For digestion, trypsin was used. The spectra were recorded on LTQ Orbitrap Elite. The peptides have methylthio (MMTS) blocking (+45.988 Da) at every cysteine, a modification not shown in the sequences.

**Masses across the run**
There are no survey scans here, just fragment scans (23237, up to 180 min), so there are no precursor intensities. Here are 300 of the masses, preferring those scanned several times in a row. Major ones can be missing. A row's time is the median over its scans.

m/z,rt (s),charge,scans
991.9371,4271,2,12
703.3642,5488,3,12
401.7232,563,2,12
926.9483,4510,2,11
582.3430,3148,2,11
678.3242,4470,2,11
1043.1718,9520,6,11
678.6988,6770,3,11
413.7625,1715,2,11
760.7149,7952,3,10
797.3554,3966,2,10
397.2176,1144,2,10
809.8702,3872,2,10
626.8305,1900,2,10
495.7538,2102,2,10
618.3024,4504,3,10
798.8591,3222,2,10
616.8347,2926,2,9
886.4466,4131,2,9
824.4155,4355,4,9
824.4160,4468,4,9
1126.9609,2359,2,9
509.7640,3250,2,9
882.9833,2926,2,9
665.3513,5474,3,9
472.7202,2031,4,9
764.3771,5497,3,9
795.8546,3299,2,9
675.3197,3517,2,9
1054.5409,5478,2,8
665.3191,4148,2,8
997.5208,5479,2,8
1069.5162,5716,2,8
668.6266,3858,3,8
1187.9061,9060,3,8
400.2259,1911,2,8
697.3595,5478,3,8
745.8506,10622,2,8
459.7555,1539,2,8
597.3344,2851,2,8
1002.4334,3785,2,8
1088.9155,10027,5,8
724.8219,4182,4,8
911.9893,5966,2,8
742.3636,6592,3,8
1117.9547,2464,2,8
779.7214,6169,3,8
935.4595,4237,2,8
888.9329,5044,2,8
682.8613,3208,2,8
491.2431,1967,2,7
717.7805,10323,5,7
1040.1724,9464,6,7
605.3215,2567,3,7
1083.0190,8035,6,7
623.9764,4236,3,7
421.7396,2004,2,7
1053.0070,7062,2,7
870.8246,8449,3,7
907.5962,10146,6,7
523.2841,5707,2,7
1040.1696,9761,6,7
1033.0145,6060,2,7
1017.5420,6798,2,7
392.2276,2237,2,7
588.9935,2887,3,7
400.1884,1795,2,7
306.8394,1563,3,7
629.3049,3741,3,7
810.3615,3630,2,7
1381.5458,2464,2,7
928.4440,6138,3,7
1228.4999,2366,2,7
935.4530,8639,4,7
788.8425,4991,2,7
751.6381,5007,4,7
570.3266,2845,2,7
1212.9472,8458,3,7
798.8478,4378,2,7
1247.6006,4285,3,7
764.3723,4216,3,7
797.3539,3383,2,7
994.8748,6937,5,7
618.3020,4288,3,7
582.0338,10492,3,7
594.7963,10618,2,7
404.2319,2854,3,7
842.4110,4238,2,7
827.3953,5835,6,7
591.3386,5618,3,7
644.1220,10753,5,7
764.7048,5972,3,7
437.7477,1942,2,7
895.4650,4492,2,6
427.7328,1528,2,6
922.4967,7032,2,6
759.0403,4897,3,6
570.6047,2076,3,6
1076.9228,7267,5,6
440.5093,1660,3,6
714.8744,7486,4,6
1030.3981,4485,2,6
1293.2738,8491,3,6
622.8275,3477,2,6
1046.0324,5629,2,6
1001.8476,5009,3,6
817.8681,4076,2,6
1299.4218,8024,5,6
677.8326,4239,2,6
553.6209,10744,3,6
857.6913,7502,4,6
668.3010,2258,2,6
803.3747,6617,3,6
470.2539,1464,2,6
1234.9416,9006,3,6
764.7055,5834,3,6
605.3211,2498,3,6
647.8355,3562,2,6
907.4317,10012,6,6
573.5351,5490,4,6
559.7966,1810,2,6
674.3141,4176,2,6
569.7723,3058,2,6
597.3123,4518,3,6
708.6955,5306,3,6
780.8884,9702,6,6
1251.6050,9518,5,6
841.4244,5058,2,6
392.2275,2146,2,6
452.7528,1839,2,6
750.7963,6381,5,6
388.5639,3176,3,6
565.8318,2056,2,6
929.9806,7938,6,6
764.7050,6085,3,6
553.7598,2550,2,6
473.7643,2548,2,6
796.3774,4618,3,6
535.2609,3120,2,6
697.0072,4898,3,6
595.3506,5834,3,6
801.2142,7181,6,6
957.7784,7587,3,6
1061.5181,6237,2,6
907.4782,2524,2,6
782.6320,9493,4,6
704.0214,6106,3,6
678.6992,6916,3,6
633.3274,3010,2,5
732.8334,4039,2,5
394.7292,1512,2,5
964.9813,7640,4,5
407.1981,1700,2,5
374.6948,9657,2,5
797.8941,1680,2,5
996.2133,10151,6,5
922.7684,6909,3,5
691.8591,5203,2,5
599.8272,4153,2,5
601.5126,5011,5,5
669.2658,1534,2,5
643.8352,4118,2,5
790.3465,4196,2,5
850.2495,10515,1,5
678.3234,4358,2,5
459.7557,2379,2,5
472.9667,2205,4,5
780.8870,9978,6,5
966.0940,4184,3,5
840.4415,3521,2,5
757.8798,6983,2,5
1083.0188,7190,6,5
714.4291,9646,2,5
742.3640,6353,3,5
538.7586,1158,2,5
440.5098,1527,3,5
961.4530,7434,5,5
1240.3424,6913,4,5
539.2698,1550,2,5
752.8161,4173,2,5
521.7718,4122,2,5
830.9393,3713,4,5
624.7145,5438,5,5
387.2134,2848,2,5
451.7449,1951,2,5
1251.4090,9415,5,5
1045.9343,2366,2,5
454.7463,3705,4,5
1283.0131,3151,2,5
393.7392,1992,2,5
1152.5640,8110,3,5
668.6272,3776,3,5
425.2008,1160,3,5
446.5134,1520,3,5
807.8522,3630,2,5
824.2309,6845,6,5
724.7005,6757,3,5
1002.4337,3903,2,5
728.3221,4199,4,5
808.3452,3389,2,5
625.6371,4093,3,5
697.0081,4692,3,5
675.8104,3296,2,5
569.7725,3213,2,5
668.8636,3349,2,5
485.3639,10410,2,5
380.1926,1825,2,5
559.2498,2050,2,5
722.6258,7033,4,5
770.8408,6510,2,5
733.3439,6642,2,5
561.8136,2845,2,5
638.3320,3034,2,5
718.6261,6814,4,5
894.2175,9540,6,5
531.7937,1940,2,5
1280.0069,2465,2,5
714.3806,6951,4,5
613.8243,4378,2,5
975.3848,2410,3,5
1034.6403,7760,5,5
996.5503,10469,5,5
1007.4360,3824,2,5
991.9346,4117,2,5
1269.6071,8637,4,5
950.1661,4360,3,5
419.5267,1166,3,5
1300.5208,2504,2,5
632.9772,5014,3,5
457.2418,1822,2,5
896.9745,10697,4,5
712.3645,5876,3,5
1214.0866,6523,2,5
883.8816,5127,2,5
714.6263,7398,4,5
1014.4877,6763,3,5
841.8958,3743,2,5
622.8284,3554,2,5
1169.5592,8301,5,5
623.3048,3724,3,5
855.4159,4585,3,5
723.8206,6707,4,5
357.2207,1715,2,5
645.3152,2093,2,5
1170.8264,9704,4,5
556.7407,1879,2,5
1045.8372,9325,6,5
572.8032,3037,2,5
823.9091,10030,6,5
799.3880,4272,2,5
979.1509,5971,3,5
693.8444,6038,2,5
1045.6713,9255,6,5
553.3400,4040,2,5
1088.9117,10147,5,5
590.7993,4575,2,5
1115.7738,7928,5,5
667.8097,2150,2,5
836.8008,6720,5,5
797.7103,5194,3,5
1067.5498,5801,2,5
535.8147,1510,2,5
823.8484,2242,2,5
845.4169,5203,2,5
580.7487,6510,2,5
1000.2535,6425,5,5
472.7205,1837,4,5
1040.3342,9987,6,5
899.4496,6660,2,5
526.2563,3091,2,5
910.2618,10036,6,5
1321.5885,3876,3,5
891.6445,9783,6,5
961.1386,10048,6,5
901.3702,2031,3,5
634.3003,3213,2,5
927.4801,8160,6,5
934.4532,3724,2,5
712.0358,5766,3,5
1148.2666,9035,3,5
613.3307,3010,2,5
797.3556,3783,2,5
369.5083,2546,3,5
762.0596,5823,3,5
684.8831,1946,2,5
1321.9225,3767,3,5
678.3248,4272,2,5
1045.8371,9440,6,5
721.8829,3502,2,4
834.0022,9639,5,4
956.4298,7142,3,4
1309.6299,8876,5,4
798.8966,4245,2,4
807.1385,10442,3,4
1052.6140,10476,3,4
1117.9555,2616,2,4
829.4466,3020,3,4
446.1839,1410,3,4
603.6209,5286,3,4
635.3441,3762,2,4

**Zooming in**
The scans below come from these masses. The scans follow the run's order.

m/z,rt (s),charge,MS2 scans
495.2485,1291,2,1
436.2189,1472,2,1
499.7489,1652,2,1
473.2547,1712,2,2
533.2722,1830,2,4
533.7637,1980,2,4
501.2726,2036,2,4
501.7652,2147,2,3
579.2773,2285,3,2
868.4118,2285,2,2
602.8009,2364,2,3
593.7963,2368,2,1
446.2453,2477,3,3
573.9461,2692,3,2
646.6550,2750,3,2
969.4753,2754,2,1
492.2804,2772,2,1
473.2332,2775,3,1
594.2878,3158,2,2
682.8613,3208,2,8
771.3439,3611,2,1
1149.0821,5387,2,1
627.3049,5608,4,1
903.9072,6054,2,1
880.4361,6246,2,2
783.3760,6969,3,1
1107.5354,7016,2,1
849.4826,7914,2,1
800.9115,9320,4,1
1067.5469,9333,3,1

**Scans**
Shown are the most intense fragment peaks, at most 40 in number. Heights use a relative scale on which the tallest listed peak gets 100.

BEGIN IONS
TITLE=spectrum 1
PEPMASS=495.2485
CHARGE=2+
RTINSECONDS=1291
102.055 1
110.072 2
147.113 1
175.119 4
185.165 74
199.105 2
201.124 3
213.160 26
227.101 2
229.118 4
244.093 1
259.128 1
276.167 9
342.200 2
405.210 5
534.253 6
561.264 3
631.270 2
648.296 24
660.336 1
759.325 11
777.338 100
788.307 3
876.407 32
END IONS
Labelled peaks:
  175.12 y1 +R
  276.17 y2 +T
  405.21 y3 +E
  534.25 y4 +E
  648.30 y5 +N
  777.34 y6 +E
  876.41 y7 +V
  213.16 b2 +IV
  342.20 b3 +E
  631.27 y5-NH3
  759.33 y6-H2O
  185.17 a2
  201.12 int VE-CO
  229.12 int VE
  244.09 int EN
  102.06 imm(E)
Proposed peptide: IVENEETR - 99%

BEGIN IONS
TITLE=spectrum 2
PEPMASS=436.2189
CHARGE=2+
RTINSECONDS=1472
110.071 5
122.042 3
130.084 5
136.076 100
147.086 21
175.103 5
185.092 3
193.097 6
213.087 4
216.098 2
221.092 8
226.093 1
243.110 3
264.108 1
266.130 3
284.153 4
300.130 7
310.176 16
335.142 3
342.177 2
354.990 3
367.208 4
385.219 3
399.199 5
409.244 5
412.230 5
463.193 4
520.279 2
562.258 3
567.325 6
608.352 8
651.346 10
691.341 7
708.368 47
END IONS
Labelled peaks:
  310.18 y2 +YK
  409.24 y3 +V
  651.35 y5 +NQ
  708.37 y6 +G
  221.09 b2 +YG
  463.19 b4 +NQ
  562.26 b5 +V
  130.08 y1-NH3
  520.28 y4-NH3
  691.34 y6-NH3
  193.10 a2
  243.11 int NQ
  300.13 int GNQ
  342.18 int NQV
  399.20 int GNQV
  136.08 imm(Y)
Proposed peptide: YGNQVYK - 85% / anything else - 15%

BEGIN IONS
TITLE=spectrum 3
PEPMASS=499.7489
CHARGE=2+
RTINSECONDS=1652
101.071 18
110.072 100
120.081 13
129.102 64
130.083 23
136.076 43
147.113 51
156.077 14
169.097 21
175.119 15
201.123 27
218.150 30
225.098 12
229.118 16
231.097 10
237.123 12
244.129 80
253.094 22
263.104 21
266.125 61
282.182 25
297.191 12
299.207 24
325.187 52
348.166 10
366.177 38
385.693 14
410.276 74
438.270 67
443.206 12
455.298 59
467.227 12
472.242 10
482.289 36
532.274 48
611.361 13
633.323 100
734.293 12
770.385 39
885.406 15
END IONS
Labelled peaks:
  147.11 y1 +K
  218.15 y2 +A
  532.27 y5 +GEQ
  633.32 y6 +T
  770.39 y7 +H
  385.69 y7^2
  885.41 y8 +D
  443.21 y8^2
  229.12 b2 +ID
  366.18 b3 +H
  467.23 b4 +T
  129.10 y1-H2O
  348.17 b3-H2O
  201.12 a2
  101.07 imm(Q)
  110.07 imm(H)
Proposed peptide: IDHTGEQAK - 99%

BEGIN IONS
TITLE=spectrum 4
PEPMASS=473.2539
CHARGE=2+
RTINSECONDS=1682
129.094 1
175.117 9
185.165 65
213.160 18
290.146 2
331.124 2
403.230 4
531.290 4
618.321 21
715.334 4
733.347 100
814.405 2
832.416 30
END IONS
Labelled peaks:
  175.12 y1 +R
  290.15 y2 +D
  403.23 y3 +I
  531.29 y4 +Q
  618.32 y5 +S
  733.35 y6 +D
  832.42 y7 +V
  213.16 b2 +IV
  715.33 y6-H2O
  814.41 y7-H2O
  185.17 a2
  331.12 int DSQ
Proposed peptide: IVDSQIDR - 99%

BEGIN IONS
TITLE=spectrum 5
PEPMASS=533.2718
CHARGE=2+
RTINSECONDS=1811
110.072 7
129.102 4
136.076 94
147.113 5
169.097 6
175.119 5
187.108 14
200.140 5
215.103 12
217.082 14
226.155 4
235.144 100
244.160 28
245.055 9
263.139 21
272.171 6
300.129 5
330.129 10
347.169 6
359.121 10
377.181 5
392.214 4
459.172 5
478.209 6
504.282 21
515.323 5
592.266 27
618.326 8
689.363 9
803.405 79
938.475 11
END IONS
Labelled peaks:
  147.11 y1 +K
  504.28 y4 +PYP
  618.33 y5 +N
  689.36 y6 +A
  803.41 y7 +N
  263.14 b2 +YV
  377.18 b3 +N
  129.10 y1-H2O
  226.16 y2-H2O
  235.14 a2
  300.13 int NAN
  136.08 imm(Y)
Proposed peptide: YVNANPYPK - 99%

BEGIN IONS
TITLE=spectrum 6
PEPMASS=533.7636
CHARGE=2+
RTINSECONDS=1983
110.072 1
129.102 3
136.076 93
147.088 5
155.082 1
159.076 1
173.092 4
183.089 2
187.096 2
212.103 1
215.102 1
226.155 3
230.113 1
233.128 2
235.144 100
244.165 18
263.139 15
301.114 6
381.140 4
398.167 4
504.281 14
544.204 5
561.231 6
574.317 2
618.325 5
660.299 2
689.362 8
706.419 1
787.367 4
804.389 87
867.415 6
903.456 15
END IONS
Against scan 5, this peptide measures about 0.98 Da heavier. Recurring here: scan 5's b2, y4, y5 and y6. Moved by the same mass: scan 5's y7 to 804.39.
Labelled peaks:
  244.17 y2 +PK
  504.28 y4 +PY
  618.33 y5 +N
  689.36 y6 +A
  804.39 y7 +N[Deamidated]
  903.46 y8 +V
  263.14 b2 +YV
  660.30 b6
  129.10 y1-H2O
  226.16 y2-H2O
  787.37 y7-NH3
  235.14 a2
  212.10 int NP
  215.10 int VN[Deamidated]
  301.11 int N[Deamidated]AN
  398.17 int N[Deamidated]ANP
  136.08 imm(Y)
Proposed peptide: YVN[Deamidated]ANPYPK - 99%

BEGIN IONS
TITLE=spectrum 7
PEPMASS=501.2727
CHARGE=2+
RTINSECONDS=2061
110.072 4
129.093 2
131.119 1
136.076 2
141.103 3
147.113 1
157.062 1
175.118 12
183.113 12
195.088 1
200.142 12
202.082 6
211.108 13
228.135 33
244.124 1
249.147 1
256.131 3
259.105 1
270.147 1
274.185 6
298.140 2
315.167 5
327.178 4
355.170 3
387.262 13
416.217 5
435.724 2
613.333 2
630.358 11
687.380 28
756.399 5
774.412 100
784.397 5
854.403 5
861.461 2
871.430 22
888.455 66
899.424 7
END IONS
Labelled peaks:
  175.12 y1 +R
  274.19 y2 +V
  630.36 y5 +QDL
  687.38 y6 +G
  774.41 y7 +S
  888.46 y8 +N
  228.14 b2 +IN
  315.17 b3 +S
  613.33 y5-NH3
  756.40 y7-H2O
  871.43 y8-NH3
  435.72 y8-H2O^2
  211.11 b2-NH3
  298.14 b3-NH3
  200.14 a2
  202.08 int NS
  259.11 int NSG
Proposed peptide: INSGQDLVR - 35% / INSGQDIVR - 30% / LNSGQDLVR - 30%
Mass alone cannot separate the I and L versions.

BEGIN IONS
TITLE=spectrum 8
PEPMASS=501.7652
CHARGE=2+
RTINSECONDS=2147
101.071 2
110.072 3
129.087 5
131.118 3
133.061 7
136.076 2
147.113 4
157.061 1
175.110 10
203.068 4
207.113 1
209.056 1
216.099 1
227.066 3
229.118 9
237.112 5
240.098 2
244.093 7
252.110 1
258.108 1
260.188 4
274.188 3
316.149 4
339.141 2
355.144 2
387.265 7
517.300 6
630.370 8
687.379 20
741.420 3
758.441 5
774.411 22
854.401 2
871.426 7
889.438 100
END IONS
Labelled peaks:
  274.19 y2 +VR
  687.38 y6
  774.41 y7 +S
  889.44 y8 +N[Deamidated]
  229.12 b2 +IN[Deamidated]
  316.15 b3 +S
  871.43 y8-H2O
  203.07 int N[Deamidated]S
  216.10 int QD-CO
  244.09 int QD
  101.07 imm(Q)
Proposed peptide: IN[Deamidated]SGQDLVR - 35% / IN[Deamidated]SGQDIVR - 30% / LN[Deamidated]SGQDLVR - 30%
Mass alone cannot separate the I and L versions.

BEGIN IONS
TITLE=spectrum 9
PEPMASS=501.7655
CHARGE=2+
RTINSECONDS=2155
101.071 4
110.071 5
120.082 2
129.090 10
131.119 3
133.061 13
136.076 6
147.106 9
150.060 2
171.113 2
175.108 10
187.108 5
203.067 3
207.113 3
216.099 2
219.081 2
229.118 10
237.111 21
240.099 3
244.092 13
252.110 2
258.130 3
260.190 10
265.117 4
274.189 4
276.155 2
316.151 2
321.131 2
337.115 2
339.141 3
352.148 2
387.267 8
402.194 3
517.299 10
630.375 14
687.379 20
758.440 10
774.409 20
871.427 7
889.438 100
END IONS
Labelled peaks:
  274.19 y2 +VR
  387.27 y3 +L
  687.38 y6 +GQD
  774.41 y7 +S
  889.44 y8 +N[Deamidated]
  229.12 b2 +IN[Deamidated]
  316.15 b3 +S
  871.43 y8-H2O
  203.07 int N[Deamidated]S
  216.10 int QD-CO
  244.09 int QD
  101.07 imm(Q)
Proposed peptide: IN[Deamidated]SGQDLVR - 30% / IN[Deamidated]SGQDIVR - 30% / LN[Deamidated]SGQDLVR - 30%
Mass alone cannot separate the I and L versions.

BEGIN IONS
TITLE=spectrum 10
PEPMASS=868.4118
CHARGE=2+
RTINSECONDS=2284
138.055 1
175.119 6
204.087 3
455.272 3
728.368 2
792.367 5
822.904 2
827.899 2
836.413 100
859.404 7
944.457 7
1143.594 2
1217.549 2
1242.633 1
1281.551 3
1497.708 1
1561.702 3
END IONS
Labelled peaks:
  175.12 y1 +R
  792.37 y7
  1281.55 y11
  455.27 b4
  944.46 b8
  1561.70 b14
  728.37 y7-CH4SO
  1217.55 y11-CH4SO
  1497.71 b14-CH4SO
  836.41 parent-CH4SO^2
  859.40 parent-H2O^2
Proposed peptide: LANRPNYDNIAM[Oxidation]GDR - 90%

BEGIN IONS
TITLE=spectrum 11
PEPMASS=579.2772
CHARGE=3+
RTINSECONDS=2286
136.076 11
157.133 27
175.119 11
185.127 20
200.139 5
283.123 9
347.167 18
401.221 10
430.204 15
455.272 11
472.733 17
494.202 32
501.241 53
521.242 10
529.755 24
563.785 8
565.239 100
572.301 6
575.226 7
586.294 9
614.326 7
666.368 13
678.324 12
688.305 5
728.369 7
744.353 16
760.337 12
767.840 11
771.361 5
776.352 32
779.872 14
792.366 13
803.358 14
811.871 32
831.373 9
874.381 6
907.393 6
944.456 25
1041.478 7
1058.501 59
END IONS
Same neutral mass as scan 10, at another charge and at about the same time. The peaks in common include scan 10's b4, b8, y1 and y7.
Labelled peaks:
  175.12 y1 +R
  347.17 y3 +GD
  494.20 y4 +M[Oxidation]
  565.24 y5 +A
  283.12 y5^2
  678.32 y6 +I
  792.37 y7 +N
  907.39 y8 +D
  776.35 y13^2
  811.87 y14^2 +A
  185.13 b2 +LA
  455.27 b4 +NR
  666.37 b6 +PN
  944.46 b8 +YD
  472.73 b8^2
  1058.50 b9 +N
  529.76 b9^2
  586.29 b10^2 +I
  430.20 y4-CH4SO
  501.24 y5-CH4SO
  614.33 y6-CH4SO
  728.37 y7-CH4SO
  744.35 y13-CH4SO^2
  767.84 y13-NH3^2
  779.87 y14-CH4SO^2
  803.36 y14-NH3^2
  1041.48 b9-NH3
  521.24 b9-NH3^2
  157.13 a2
  136.08 imm(Y)
Proposed peptide: LANRPNYDNIAM[Oxidation]GDR - 99%

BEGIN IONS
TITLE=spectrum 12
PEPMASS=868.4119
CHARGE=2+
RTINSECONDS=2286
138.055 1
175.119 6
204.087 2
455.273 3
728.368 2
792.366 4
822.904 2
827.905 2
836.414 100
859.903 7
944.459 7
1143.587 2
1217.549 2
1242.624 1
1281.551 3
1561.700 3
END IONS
The same precursor as scan 10 and at about the same time. Shared peaks include scan 10's b4, b8, b14, y1, y7 and y11.
Labelled peaks:
  175.12 y1 +R
  792.37 y7
  1281.55 y11
  455.27 b4
  944.46 b8
  1242.62 b11 +NIA
  1561.70 b14 +M[Oxidation]GD
  728.37 y7-CH4SO
  1217.55 y11-CH4SO
  836.41 parent-CH4SO^2
  859.90 parent-NH3^2
Proposed peptide: LANRPNYDNIAM[Oxidation]GDR - 90%

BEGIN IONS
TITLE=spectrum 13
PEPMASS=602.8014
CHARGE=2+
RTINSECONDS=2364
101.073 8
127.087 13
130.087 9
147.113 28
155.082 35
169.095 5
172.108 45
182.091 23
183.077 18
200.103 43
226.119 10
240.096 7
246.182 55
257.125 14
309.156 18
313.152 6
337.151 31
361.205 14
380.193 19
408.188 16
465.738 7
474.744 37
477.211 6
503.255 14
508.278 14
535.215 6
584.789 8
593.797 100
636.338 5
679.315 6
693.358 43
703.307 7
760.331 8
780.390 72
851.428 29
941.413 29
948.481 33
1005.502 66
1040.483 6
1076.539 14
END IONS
Labelled peaks:
  147.11 y1 +K
  246.18 y2 +V
  361.21 y3 +D
  508.28 y4 +F
  636.34 y5 +Q
  693.36 y6 +G
  780.39 y7 +S
  851.43 y8 +A
  948.48 y9 +P
  474.74 y9^2
  1005.50 y10 +G
  503.26 y10^2
  1076.54 y11 +A
  200.10 b2 +QA
  257.13 b3 +G
  130.09 y1-NH3
  465.74 y9-H2O^2
  182.09 b2-H2O
  183.08 b2-NH3
  240.10 b3-NH3
  337.15 b4-NH3
  408.19 b5-NH3
  679.32 b8-H2O
  941.41 b10-H2O
  1040.48 b11-H2O
  101.07 a1
  172.11 a2
  593.80 parent-H2O^2
  127.09 int GP-CO
  155.08 int GP
  226.12 int AGP
  313.15 int GPAS
Proposed peptide: QAGPASGQFDVK - 99%

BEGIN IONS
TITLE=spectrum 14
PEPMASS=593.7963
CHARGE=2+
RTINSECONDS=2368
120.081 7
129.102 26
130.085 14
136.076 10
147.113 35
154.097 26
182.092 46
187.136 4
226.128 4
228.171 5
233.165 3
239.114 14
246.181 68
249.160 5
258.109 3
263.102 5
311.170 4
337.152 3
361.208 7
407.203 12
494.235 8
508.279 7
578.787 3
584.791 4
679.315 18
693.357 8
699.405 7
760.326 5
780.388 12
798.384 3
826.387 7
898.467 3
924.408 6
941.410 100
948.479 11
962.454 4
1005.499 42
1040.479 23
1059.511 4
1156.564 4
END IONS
Labelled peaks: no ion series assigned
Proposed peptide: unassigned

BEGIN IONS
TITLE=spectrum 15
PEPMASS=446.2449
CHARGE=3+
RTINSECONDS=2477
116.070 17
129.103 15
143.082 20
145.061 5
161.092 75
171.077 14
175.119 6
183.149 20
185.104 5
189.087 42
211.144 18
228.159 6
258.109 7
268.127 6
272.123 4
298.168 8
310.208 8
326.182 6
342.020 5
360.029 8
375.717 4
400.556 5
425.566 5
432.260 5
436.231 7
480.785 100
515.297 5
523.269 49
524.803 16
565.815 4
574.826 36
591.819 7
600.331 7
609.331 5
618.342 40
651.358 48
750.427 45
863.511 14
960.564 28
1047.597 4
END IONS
Labelled peaks:
  175.12 y1 +R
  436.23 y3 +FN
  651.36 y5 +KS
  326.18 y5^2
  750.43 y6 +V
  375.72 y6^2
  863.51 y7 +I
  432.26 y7^2
  960.56 y8 +P
  480.79 y8^2
  1047.60 y9 +S
  574.83 y10^2 +T
  618.34 y11^2 +S
  189.09 b2 +TS
  515.30 y9-H2O^2
  565.82 y10-H2O^2
  609.33 y11-H2O^2
  171.08 b2-H2O
  272.12 b3-H2O
  161.09 a2
  183.15 int PI-CO
  211.14 int PI
Proposed peptide: TSTSPIVKSFNR - 99%

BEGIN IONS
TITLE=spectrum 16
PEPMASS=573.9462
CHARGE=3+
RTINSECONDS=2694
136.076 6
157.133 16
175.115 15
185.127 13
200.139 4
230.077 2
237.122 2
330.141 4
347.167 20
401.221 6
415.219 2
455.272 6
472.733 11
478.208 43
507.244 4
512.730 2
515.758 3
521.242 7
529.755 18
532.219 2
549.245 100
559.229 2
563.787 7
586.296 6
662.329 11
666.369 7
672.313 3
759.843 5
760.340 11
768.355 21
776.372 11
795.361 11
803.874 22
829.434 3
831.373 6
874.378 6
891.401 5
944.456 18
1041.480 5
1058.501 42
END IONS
Compared with scan 10, the neutral mass is about 15.99 Da lighter. Shared peaks include scan 10's b4 and b8. Shifted by that mass: scan 10's y7 to 776.37.
Labelled peaks:
  347.17 y3 +GDR
  478.21 y4 +M
  549.25 y5 +A
  662.33 y6 +I
  776.37 y7 +N
  891.40 y8 +D
  768.36 y13^2
  803.87 y14^2 +A
  185.13 b2 +LA
  455.27 b4 +NR
  666.37 b6 +PN
  829.43 b7 +Y
  415.22 b7^2
  944.46 b8 +D
  472.73 b8^2
  1058.50 b9 +N
  529.76 b9^2
  586.30 b10^2 +I
  330.14 y3-NH3
  532.22 y5-NH3
  874.38 y8-NH3
  759.84 y13-NH3^2
  795.36 y14-NH3^2
  1041.48 b9-NH3
  521.24 b9-NH3^2
  157.13 a2
  230.08 int DN
  136.08 imm(Y)
Proposed peptide: LANRPNYDNIAMGDR - 99%

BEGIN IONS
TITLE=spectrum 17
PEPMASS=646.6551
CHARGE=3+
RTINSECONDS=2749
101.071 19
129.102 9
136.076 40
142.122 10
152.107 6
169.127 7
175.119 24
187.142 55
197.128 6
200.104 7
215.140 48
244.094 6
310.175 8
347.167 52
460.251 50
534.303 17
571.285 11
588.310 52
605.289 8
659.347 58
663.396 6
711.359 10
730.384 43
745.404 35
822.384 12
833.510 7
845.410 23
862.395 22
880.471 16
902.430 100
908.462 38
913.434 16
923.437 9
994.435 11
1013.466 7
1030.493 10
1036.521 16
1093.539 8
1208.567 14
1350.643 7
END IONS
Labelled peaks:
  175.12 y1 +R
  347.17 y3 +GD
  460.25 y4 +I
  588.31 y5 +Q
  659.35 y6 +A
  730.38 y7 +A
  845.41 y8 +D
  902.43 y9 +G
  1030.49 y10 +Q
  215.14 b2 +LT
  534.30 b4 +YR
  745.40 b6 +PN
  908.46 b7 +Y
  1036.52 b8 +Q
  1093.54 b9 +G
  1208.57 b10 +D
  1350.64 b12 +AA
  571.29 y5-NH3
  1013.47 y10-NH3
  197.13 b2-H2O
  187.14 a2
  880.47 a7
  200.10 int AQ
  244.09 int GDA
  101.07 imm(Q)
  136.08 imm(Y)
Proposed peptide: LTYRPNYQGDAAQIGDR - 99%

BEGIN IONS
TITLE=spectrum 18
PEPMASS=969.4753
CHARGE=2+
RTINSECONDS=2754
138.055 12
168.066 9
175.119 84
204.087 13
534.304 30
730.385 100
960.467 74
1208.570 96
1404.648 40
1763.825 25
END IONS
The same neutral mass as scan 17, in a different charge state and at about the same time. Recurring here: that scan's b4, b10, y1 and y7.
Labelled peaks:
  175.12 y1 +R
  730.39 y7
  1404.65 y13
  534.30 b4
  1208.57 b10
  1763.83 b16
  960.47 parent-H2O^2
Proposed peptide: LTYRPNYQGDAAQIGDR - 60% / anything else - 40%

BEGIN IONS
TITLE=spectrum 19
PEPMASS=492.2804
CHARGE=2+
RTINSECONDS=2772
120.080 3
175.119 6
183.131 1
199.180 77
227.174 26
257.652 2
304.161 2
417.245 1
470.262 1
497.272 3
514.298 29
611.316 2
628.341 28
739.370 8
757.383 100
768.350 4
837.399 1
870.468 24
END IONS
Labelled peaks:
  175.12 y1 +R
  304.16 y2 +E
  417.25 y3 +I
  514.30 y4 +P
  257.65 y4^2
  628.34 y5 +N
  757.38 y6 +E
  870.47 y7 +I
  227.17 b2 +II
  470.26 b4 +EN
  497.27 y4-NH3
  611.32 y5-NH3
  739.37 y6-H2O
  199.18 a2
Proposed peptide: IIENPIER - 99%

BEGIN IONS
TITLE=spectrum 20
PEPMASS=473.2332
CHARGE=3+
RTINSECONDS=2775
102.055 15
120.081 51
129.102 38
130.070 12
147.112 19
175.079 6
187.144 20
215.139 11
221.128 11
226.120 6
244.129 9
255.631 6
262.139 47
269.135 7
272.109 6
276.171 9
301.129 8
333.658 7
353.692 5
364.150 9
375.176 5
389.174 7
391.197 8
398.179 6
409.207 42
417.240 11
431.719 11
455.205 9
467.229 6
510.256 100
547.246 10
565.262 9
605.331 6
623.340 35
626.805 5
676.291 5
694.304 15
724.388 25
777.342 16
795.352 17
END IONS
Labelled peaks: no ion series assigned
Proposed peptide: no reliable match

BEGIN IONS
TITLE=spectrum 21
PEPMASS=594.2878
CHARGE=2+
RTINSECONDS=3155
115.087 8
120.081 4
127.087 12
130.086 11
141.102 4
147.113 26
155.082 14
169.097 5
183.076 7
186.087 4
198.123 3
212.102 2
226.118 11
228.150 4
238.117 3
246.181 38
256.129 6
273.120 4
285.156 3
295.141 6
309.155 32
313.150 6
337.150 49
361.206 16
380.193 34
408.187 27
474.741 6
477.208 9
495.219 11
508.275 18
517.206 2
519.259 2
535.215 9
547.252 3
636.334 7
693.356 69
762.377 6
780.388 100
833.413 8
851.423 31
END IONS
Against scan 13, the neutral mass is about 17.03 Da lighter. The peaks in common include scan 13's y2, y3, y4, y5, y6, y7, y8 and y9^2. Shifted by that mass: scan 13's b2 to 183.08.
Labelled peaks:
  147.11 y1 +K
  246.18 y2 +V
  361.21 y3 +D
  508.28 y4 +F
  636.33 y5 +Q
  693.36 y6 +G
  780.39 y7 +S
  851.42 y8 +A
  474.74 y9^2 +P
  183.08 b2 +[Gln->pyro-Glu]-QA
  337.15 b4 +GP
  408.19 b5 +A
  495.22 b6 +S
  130.09 y1-NH3
  762.38 y7-H2O
  833.41 y8-H2O
  477.21 b6-H2O
  535.22 b7-NH3
  155.08 a2
  212.10 a3
  309.16 a4
  380.19 a5
  141.10 int PA-CO
  169.10 int PA
  186.09 int GQ
  226.12 int AGP
  238.12 int PAS-H2O
  256.13 int PAS
  273.12 int SGQ
  313.15 int GPAS
  120.08 imm(F)
Proposed peptide: [Gln->pyro-Glu]-QAGPASGQFDVK - 99%

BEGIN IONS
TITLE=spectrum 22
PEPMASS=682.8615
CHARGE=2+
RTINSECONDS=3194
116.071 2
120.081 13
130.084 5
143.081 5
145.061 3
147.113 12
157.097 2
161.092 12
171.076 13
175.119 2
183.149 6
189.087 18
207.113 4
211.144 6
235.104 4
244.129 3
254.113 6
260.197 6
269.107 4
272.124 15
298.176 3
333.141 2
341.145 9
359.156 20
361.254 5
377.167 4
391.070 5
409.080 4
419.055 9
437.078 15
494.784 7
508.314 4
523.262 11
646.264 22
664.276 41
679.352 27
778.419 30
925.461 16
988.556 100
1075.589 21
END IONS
Relative to scan 15, the neutral mass is about 28.00 Da heavier. Recurring here: that scan's b2 and y1. Moved by the same mass, divided by the ion's charge: scan 15's y5 to 679.35, y6 to 778.42, y8 to 988.56, y8^2 to 494.78, y9 to 1075.59.
Labelled peaks:
  175.12 y1 +R
  523.26 y4 +SFN
  679.35 y5 +K[Formyl]
  778.42 y6 +V
  988.56 y8 +PI
  494.78 y8^2
  1075.59 y9 +S
  189.09 b2 +TS
  377.17 b4 +TS
  171.08 b2-H2O
  272.12 b3-H2O
  359.16 b4-H2O
  161.09 a2
  183.15 int PI-CO
  211.14 int PI
  244.13 int K[Formyl]S
  298.18 int SPI
  120.08 imm(F)
Proposed peptide: TSTSPIVK[Formyl]SFNR - 90%

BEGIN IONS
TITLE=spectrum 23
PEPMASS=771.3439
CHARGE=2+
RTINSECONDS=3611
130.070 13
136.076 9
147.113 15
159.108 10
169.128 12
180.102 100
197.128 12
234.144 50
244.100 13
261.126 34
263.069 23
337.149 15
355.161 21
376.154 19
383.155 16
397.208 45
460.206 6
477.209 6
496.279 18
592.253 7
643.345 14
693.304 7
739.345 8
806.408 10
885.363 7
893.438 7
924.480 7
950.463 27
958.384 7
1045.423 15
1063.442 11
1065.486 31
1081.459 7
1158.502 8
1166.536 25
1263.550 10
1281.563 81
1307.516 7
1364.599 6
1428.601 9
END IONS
Labelled peaks:
  147.11 y1 +K
  234.14 y2 +S
  397.21 y3 +Y
  496.28 y4 +V
  643.35 y5 +F
  806.41 y6 +Y
  893.44 y7 +S
  950.46 y8 +G
  1065.49 y9 +D
  1166.54 y10 +T
  1281.56 y11 +D
  1428.60 y12 +M[Oxidation]
  261.13 b2 +IM[Oxidation]
  376.15 b3 +D
  1263.55 y11-H2O
  1364.60 y12-CH4SO
  197.13 b2-CH4SO
  739.35 parent-CH4SO^2
  263.07 int M[Oxidation]D
  136.08 imm(Y)
Proposed peptide: IM[Oxidation]DTDGSYFVYSK - 99%

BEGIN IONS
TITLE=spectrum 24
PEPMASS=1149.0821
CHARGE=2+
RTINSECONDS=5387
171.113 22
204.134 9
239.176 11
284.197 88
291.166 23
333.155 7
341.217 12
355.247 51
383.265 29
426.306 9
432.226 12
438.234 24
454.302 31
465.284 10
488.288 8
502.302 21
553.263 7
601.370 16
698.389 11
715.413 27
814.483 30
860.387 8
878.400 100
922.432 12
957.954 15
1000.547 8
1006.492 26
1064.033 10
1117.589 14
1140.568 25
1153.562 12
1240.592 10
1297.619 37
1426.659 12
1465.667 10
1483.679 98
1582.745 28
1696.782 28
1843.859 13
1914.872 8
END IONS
Labelled peaks:
  204.13 y2 +GK
  291.17 y3 +S
  438.23 y4 +F
  553.26 y5 +D
  878.40 y8 +PNN
  1006.49 y9 +K
  1153.56 y10 +F
  1240.59 y11 +S
  1297.62 y12 +G
  1426.66 y13 +E
  1483.68 y14 +G
  1582.75 y15 +V
  1696.78 y16 +N
  1843.86 y17 +F
  922.43 y17^2
  957.95 y18^2 +A
  1064.03 y20^2 +LV
  171.11 b2 +VA
  284.20 b3 +L
  383.27 b4 +V
  454.30 b5 +A
  601.37 b6 +F
  715.41 b7 +N
  814.48 b8 +V
  1000.55 b10 +GE
  860.39 y8-H2O
  1465.67 y14-H2O
  698.39 b7-NH3
  426.31 a5
  1140.57 parent-NH3^2
  333.16 int AFN
  432.23 int VAFN
Proposed peptide: VALVAFNVGEGSFKPNNDFSGK - 99%

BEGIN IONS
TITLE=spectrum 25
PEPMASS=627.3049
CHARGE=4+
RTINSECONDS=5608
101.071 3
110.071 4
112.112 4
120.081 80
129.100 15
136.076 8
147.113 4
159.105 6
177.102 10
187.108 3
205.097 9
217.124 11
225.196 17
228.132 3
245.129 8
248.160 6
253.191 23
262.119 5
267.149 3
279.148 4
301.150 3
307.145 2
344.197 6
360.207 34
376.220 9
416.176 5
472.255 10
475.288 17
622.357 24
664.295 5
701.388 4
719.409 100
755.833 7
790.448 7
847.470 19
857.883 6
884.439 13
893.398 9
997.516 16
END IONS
Labelled peaks:
  147.11 y1 +K
  248.16 y2 +T
  376.22 y3 +Q
  475.29 y4 +V
  622.36 y5 +F
  719.41 y6 +P
  360.21 y6^2
  790.45 y7 +A
  847.47 y8 +G
  301.15 b3 +KGD
  416.18 b4 +D
  664.30 b6 +FT
  755.83 b13^2
  857.88 b15^2 +FG
  893.40 b16^2 +A
  177.10 int FG-CO
  205.10 int FG
  228.13 int VQ
  245.13 int PF
  262.12 int GFG
  344.20 int PFV
  472.26 int PFVQ
  101.07 imm(Q)
  110.07 imm(H)
  120.08 imm(F)
Proposed peptide: KGDDFTHDKDFFGFGAPFVQTK via the M+2 peak - 99%

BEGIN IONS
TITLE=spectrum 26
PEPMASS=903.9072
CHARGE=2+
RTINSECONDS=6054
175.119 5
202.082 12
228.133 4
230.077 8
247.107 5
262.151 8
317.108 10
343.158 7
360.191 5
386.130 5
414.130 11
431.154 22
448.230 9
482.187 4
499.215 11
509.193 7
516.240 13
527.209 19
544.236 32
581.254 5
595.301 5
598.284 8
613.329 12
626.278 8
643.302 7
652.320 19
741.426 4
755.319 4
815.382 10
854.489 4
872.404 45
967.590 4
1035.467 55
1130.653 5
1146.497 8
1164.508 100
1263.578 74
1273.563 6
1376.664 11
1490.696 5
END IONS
Labelled peaks:
  175.12 y1 +R
  448.23 y3 +W[Oxidation]A
  595.30 y4 +F
  652.32 y5 +G
  815.38 y6 +Y
  872.40 y7 +G
  1035.47 y8 +Y
  1164.51 y9 +E
  1263.58 y10 +V
  1376.66 y11 +L
  1490.70 y12 +N
  202.08 b2 +SN
  317.11 b3 +D
  431.15 b4 +N
  544.24 b5 +L
  643.30 b6 +V
  1146.50 y9-H2O
  414.13 b4-NH3
  527.21 b5-NH3
  626.28 b6-NH3
  755.32 b7-NH3
  516.24 a5
  228.13 int NL
  230.08 int ND
Proposed peptide: SNDNLVEYGYGFW[Oxidation]AR - 55% / anything else - 45%

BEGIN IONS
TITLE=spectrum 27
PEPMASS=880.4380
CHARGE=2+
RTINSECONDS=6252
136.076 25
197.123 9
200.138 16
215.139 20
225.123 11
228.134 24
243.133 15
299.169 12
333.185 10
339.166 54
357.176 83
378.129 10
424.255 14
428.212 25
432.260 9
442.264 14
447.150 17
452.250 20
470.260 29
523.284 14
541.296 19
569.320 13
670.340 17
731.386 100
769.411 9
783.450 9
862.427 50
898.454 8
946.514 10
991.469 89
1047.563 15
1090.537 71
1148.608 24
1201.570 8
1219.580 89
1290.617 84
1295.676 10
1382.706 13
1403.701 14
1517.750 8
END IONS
Labelled peaks:
  333.19 y3 +SAR
  731.39 y7
  862.43 y8 +M
  991.47 y9 +E
  1090.54 y10 +V
  1219.58 y11 +E
  1290.62 y12 +A
  1403.70 y13 +L
  1517.75 y14 +N
  243.13 b2 +EI
  357.18 b3 +N
  470.26 b4 +L
  541.30 b5 +A
  670.34 b6 +E
  769.41 b7 +V
  898.45 b8 +E
  1201.57 y11-H2O
  225.12 b2-H2O
  339.17 b3-H2O
  452.25 b4-H2O
  523.28 b5-H2O
  215.14 a2
  442.26 a4
  200.14 int IN-CO
  228.13 int IN
  299.17 int NLA
  428.21 int NLAE
Proposed peptide: EINLAEVEMPGLMSAR - 99%

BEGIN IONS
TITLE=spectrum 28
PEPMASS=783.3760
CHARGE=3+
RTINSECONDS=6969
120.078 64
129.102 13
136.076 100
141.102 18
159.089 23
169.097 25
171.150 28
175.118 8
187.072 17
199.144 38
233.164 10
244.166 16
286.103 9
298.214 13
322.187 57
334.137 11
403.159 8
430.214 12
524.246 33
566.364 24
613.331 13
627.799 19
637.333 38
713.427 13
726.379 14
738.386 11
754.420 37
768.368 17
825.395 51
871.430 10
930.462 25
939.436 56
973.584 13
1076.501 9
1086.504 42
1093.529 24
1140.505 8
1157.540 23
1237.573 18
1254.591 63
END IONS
Labelled peaks:
  175.12 y1 +R
  322.19 y2 +F
  524.25 y4 +SD
  637.33 y5 +I
  768.37 y6 +M
  825.40 y7 +G
  939.44 y8 +N
  1086.50 y9 +F
  1157.54 y10 +A
  1254.59 y11 +P
  627.80 y11^2
  199.14 b2 +VV
  298.21 b3 +V
  726.38 b7
  930.46 b9 +FG
  1093.53 b10 +Y
  1140.51 y10-NH3
  1237.57 y11-NH3
  1076.50 b10-NH3
  171.15 a2
  141.10 int PA-CO
  169.10 int PA
  334.14 int EFG
  120.08 imm(F)
  136.08 imm(Y)
Proposed peptide: VVVANNEFGYPAFNGMISDFR via the M+1 peak - 99%

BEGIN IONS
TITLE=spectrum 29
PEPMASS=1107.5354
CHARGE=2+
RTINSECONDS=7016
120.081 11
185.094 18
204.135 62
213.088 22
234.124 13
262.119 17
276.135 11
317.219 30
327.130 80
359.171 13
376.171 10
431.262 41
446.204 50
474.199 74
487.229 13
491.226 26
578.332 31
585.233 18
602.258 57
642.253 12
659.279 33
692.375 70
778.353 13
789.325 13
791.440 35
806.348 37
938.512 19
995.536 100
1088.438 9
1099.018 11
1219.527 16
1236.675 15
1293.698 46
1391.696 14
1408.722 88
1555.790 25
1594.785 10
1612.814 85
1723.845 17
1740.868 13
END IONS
Labelled peaks:
  204.14 y2 +GK
  317.22 y3 +I
  431.26 y4 +N
  578.33 y5 +F
  692.38 y6 +N
  791.44 y7 +V
  938.51 y8 +F
  995.54 y9 +G
  1236.68 y11 +QI
  1293.70 y12 +G
  1408.72 y13 +N[Deamidated]
  1555.79 y14 +F
  1612.81 y15 +G
  1740.87 y16 +Q
  213.09 b2 +DP
  327.13 b3 +N
  474.20 b4 +F
  602.26 b5 +Q
  659.28 b6 +G
  806.35 b7 +F
  1391.70 y13-NH3
  1723.85 y16-NH3
  585.23 b5-NH3
  642.25 b6-NH3
  789.33 b7-NH3
  1088.44 b10-H2O
  185.09 a2
  446.20 a4
  778.35 a7
  1099.02 parent-NH3^2
  234.12 int NF-CO
  262.12 int NF
  276.14 int FQ
  359.17 int PNF
  487.23 int PNFQ
  120.08 imm(F)
Proposed peptide: DPNFQGFN[Deamidated]GQIGFVNFNIGK - 99%

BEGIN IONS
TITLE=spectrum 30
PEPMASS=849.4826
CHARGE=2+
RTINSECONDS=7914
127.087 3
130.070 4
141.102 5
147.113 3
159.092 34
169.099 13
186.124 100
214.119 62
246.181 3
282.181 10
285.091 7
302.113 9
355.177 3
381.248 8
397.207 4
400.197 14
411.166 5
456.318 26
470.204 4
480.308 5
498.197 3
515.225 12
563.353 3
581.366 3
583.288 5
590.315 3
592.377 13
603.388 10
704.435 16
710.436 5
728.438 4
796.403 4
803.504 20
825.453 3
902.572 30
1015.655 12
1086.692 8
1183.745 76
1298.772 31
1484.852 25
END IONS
Labelled peaks:
  147.11 y1 +K
  246.18 y2 +V
  456.32 y4 +PL
  603.39 y5 +F
  704.44 y6 +T
  803.50 y7 +V
  902.57 y8 +V
  1015.66 y9 +I
  1086.69 y10 +A
  1183.75 y11 +P
  592.38 y11^2
  1298.77 y12 +D
  1484.85 y13 +W
  214.12 b2 +NV
  400.20 b3 +W
  515.23 b4 +D
  796.40 b7 +PAI
  498.20 b4-NH3
  186.12 a2
  141.10 int PA-CO
  169.10 int PA
  282.18 int PAI
  302.11 int WD
  381.25 int PAIV
  397.21 int DPAI
  470.20 int WDPA
  581.37 int PAIVVT
  159.09 imm(W)
Proposed peptide: NVWDPAIVVTFPLVK - 99%

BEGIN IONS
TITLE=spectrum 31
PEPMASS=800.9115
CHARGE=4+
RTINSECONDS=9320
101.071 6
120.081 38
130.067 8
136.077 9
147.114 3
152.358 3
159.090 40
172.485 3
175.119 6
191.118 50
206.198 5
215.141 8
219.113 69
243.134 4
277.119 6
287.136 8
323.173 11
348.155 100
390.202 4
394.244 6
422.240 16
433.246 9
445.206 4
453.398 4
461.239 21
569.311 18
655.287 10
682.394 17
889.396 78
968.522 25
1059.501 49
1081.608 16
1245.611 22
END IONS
Labelled peaks:
  175.12 y1 +R
  655.29 y5
  889.40 y7 +PH
  445.21 y7^2
  1059.50 y9 +GL
  1245.61 y11 +SV
  219.11 b2 +AF
  348.16 b3 +E
  461.24 b4 +I
  287.14 y2-NH3
  191.12 a2
  433.25 a4
  215.14 int EI-CO
  243.13 int EI
  277.12 int FE
  323.17 int PPQ
  390.20 int FEI
  422.24 int PPQV
  569.31 int PPQVF
  682.39 int PPQVFI
  101.07 imm(Q)
  120.08 imm(F)
  136.08 imm(Y)
  159.09 imm(W)
Proposed peptide: AFEIPPQVFISAQLLDWSVGLPHGYMER - 90%

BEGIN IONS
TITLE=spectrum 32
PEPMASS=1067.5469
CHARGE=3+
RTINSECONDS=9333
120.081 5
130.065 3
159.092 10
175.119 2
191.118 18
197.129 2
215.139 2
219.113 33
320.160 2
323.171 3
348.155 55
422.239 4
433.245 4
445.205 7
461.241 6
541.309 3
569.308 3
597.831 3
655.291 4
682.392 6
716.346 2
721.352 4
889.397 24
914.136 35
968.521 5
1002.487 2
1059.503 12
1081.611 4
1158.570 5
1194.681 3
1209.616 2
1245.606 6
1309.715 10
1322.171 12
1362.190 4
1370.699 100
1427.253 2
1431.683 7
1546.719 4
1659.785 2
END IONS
Same neutral mass as scan 31, at another charge and at about the same time. Recurring here: scan 31's b3, b4, y1, y5, y7, y7^2, y9 and y11.
Labelled peaks:
  175.12 y1 +R
  655.29 y5
  889.40 y7 +PH
  445.21 y7^2
  1002.49 y8 +L
  1059.50 y9 +G
  1158.57 y10 +V
  1245.61 y11 +S
  1431.68 y12 +W
  716.35 y12^2
  1546.72 y13 +D
  1659.79 y14 +L
  1209.62 y21^2
  1322.17 y23^2 +PQ
  1370.70 y24^2 +P
  1427.25 y25^2 +I
  219.11 b2 +AF
  348.16 b3 +E
  461.24 b4 +I
  1362.19 y24-NH3^2
  191.12 a2
  320.16 a3
  433.25 a4
  323.17 int PPQ
  422.24 int PPQV
  569.31 int PPQVF
  682.39 int PPQVFI
  120.08 imm(F)
  159.09 imm(W)
Proposed peptide: AFEIPPQVFISAQLLDWSVGLPHGYMER - 99%

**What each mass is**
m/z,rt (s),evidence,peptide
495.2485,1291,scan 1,IVENEETR
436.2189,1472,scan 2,YGNQVYK
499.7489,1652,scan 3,IDHTGEQAK
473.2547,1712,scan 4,IVDSQIDR
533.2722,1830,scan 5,YVNANPYPK
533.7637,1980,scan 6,YVN[Deamidated]ANPYPK
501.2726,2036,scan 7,INSGQDLVR (I or L uncertain)
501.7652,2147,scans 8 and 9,IN[Deamidated]SGQDLVR (I or L uncertain)
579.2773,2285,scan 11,LANRPNYDNIAM[Oxidation]GDR
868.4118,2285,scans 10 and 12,LANRPNYDNIAM[Oxidation]GDR
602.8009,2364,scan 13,QAGPASGQFDVK
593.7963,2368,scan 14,no label
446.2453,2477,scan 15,TSTSPIVKSFNR
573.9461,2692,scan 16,LANRPNYDNIAMGDR
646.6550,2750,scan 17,LTYRPNYQGDAAQIGDR
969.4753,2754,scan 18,LTYRPNYQGDAAQIGDR (uncertain)
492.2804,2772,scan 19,IIENPIER
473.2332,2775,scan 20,no label
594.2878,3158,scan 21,[Gln->pyro-Glu]-QAGPASGQFDVK
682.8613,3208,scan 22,TSTSPIVK[Formyl]SFNR
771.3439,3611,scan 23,IM[Oxidation]DTDGSYFVYSK
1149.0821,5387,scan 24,VALVAFNVGEGSFKPNNDFSGK
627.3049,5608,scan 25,KGDDFTHDKDFFGFGAPFVQTK via the M+2 peak
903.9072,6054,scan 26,SNDNLVEYGYGFW[Oxidation]AR (uncertain)
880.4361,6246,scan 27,EINLAEVEMPGLMSAR
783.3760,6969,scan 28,VVVANNEFGYPAFNGMISDFR via the M+1 peak
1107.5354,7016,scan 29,DPNFQGFN[Deamidated]GQIGFVNFNIGK
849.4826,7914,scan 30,NVWDPAIVVTFPLVK
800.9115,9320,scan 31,AFEIPPQVFISAQLLDWSVGLPHGYMER
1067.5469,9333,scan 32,AFEIPPQVFISAQLLDWSVGLPHGYMER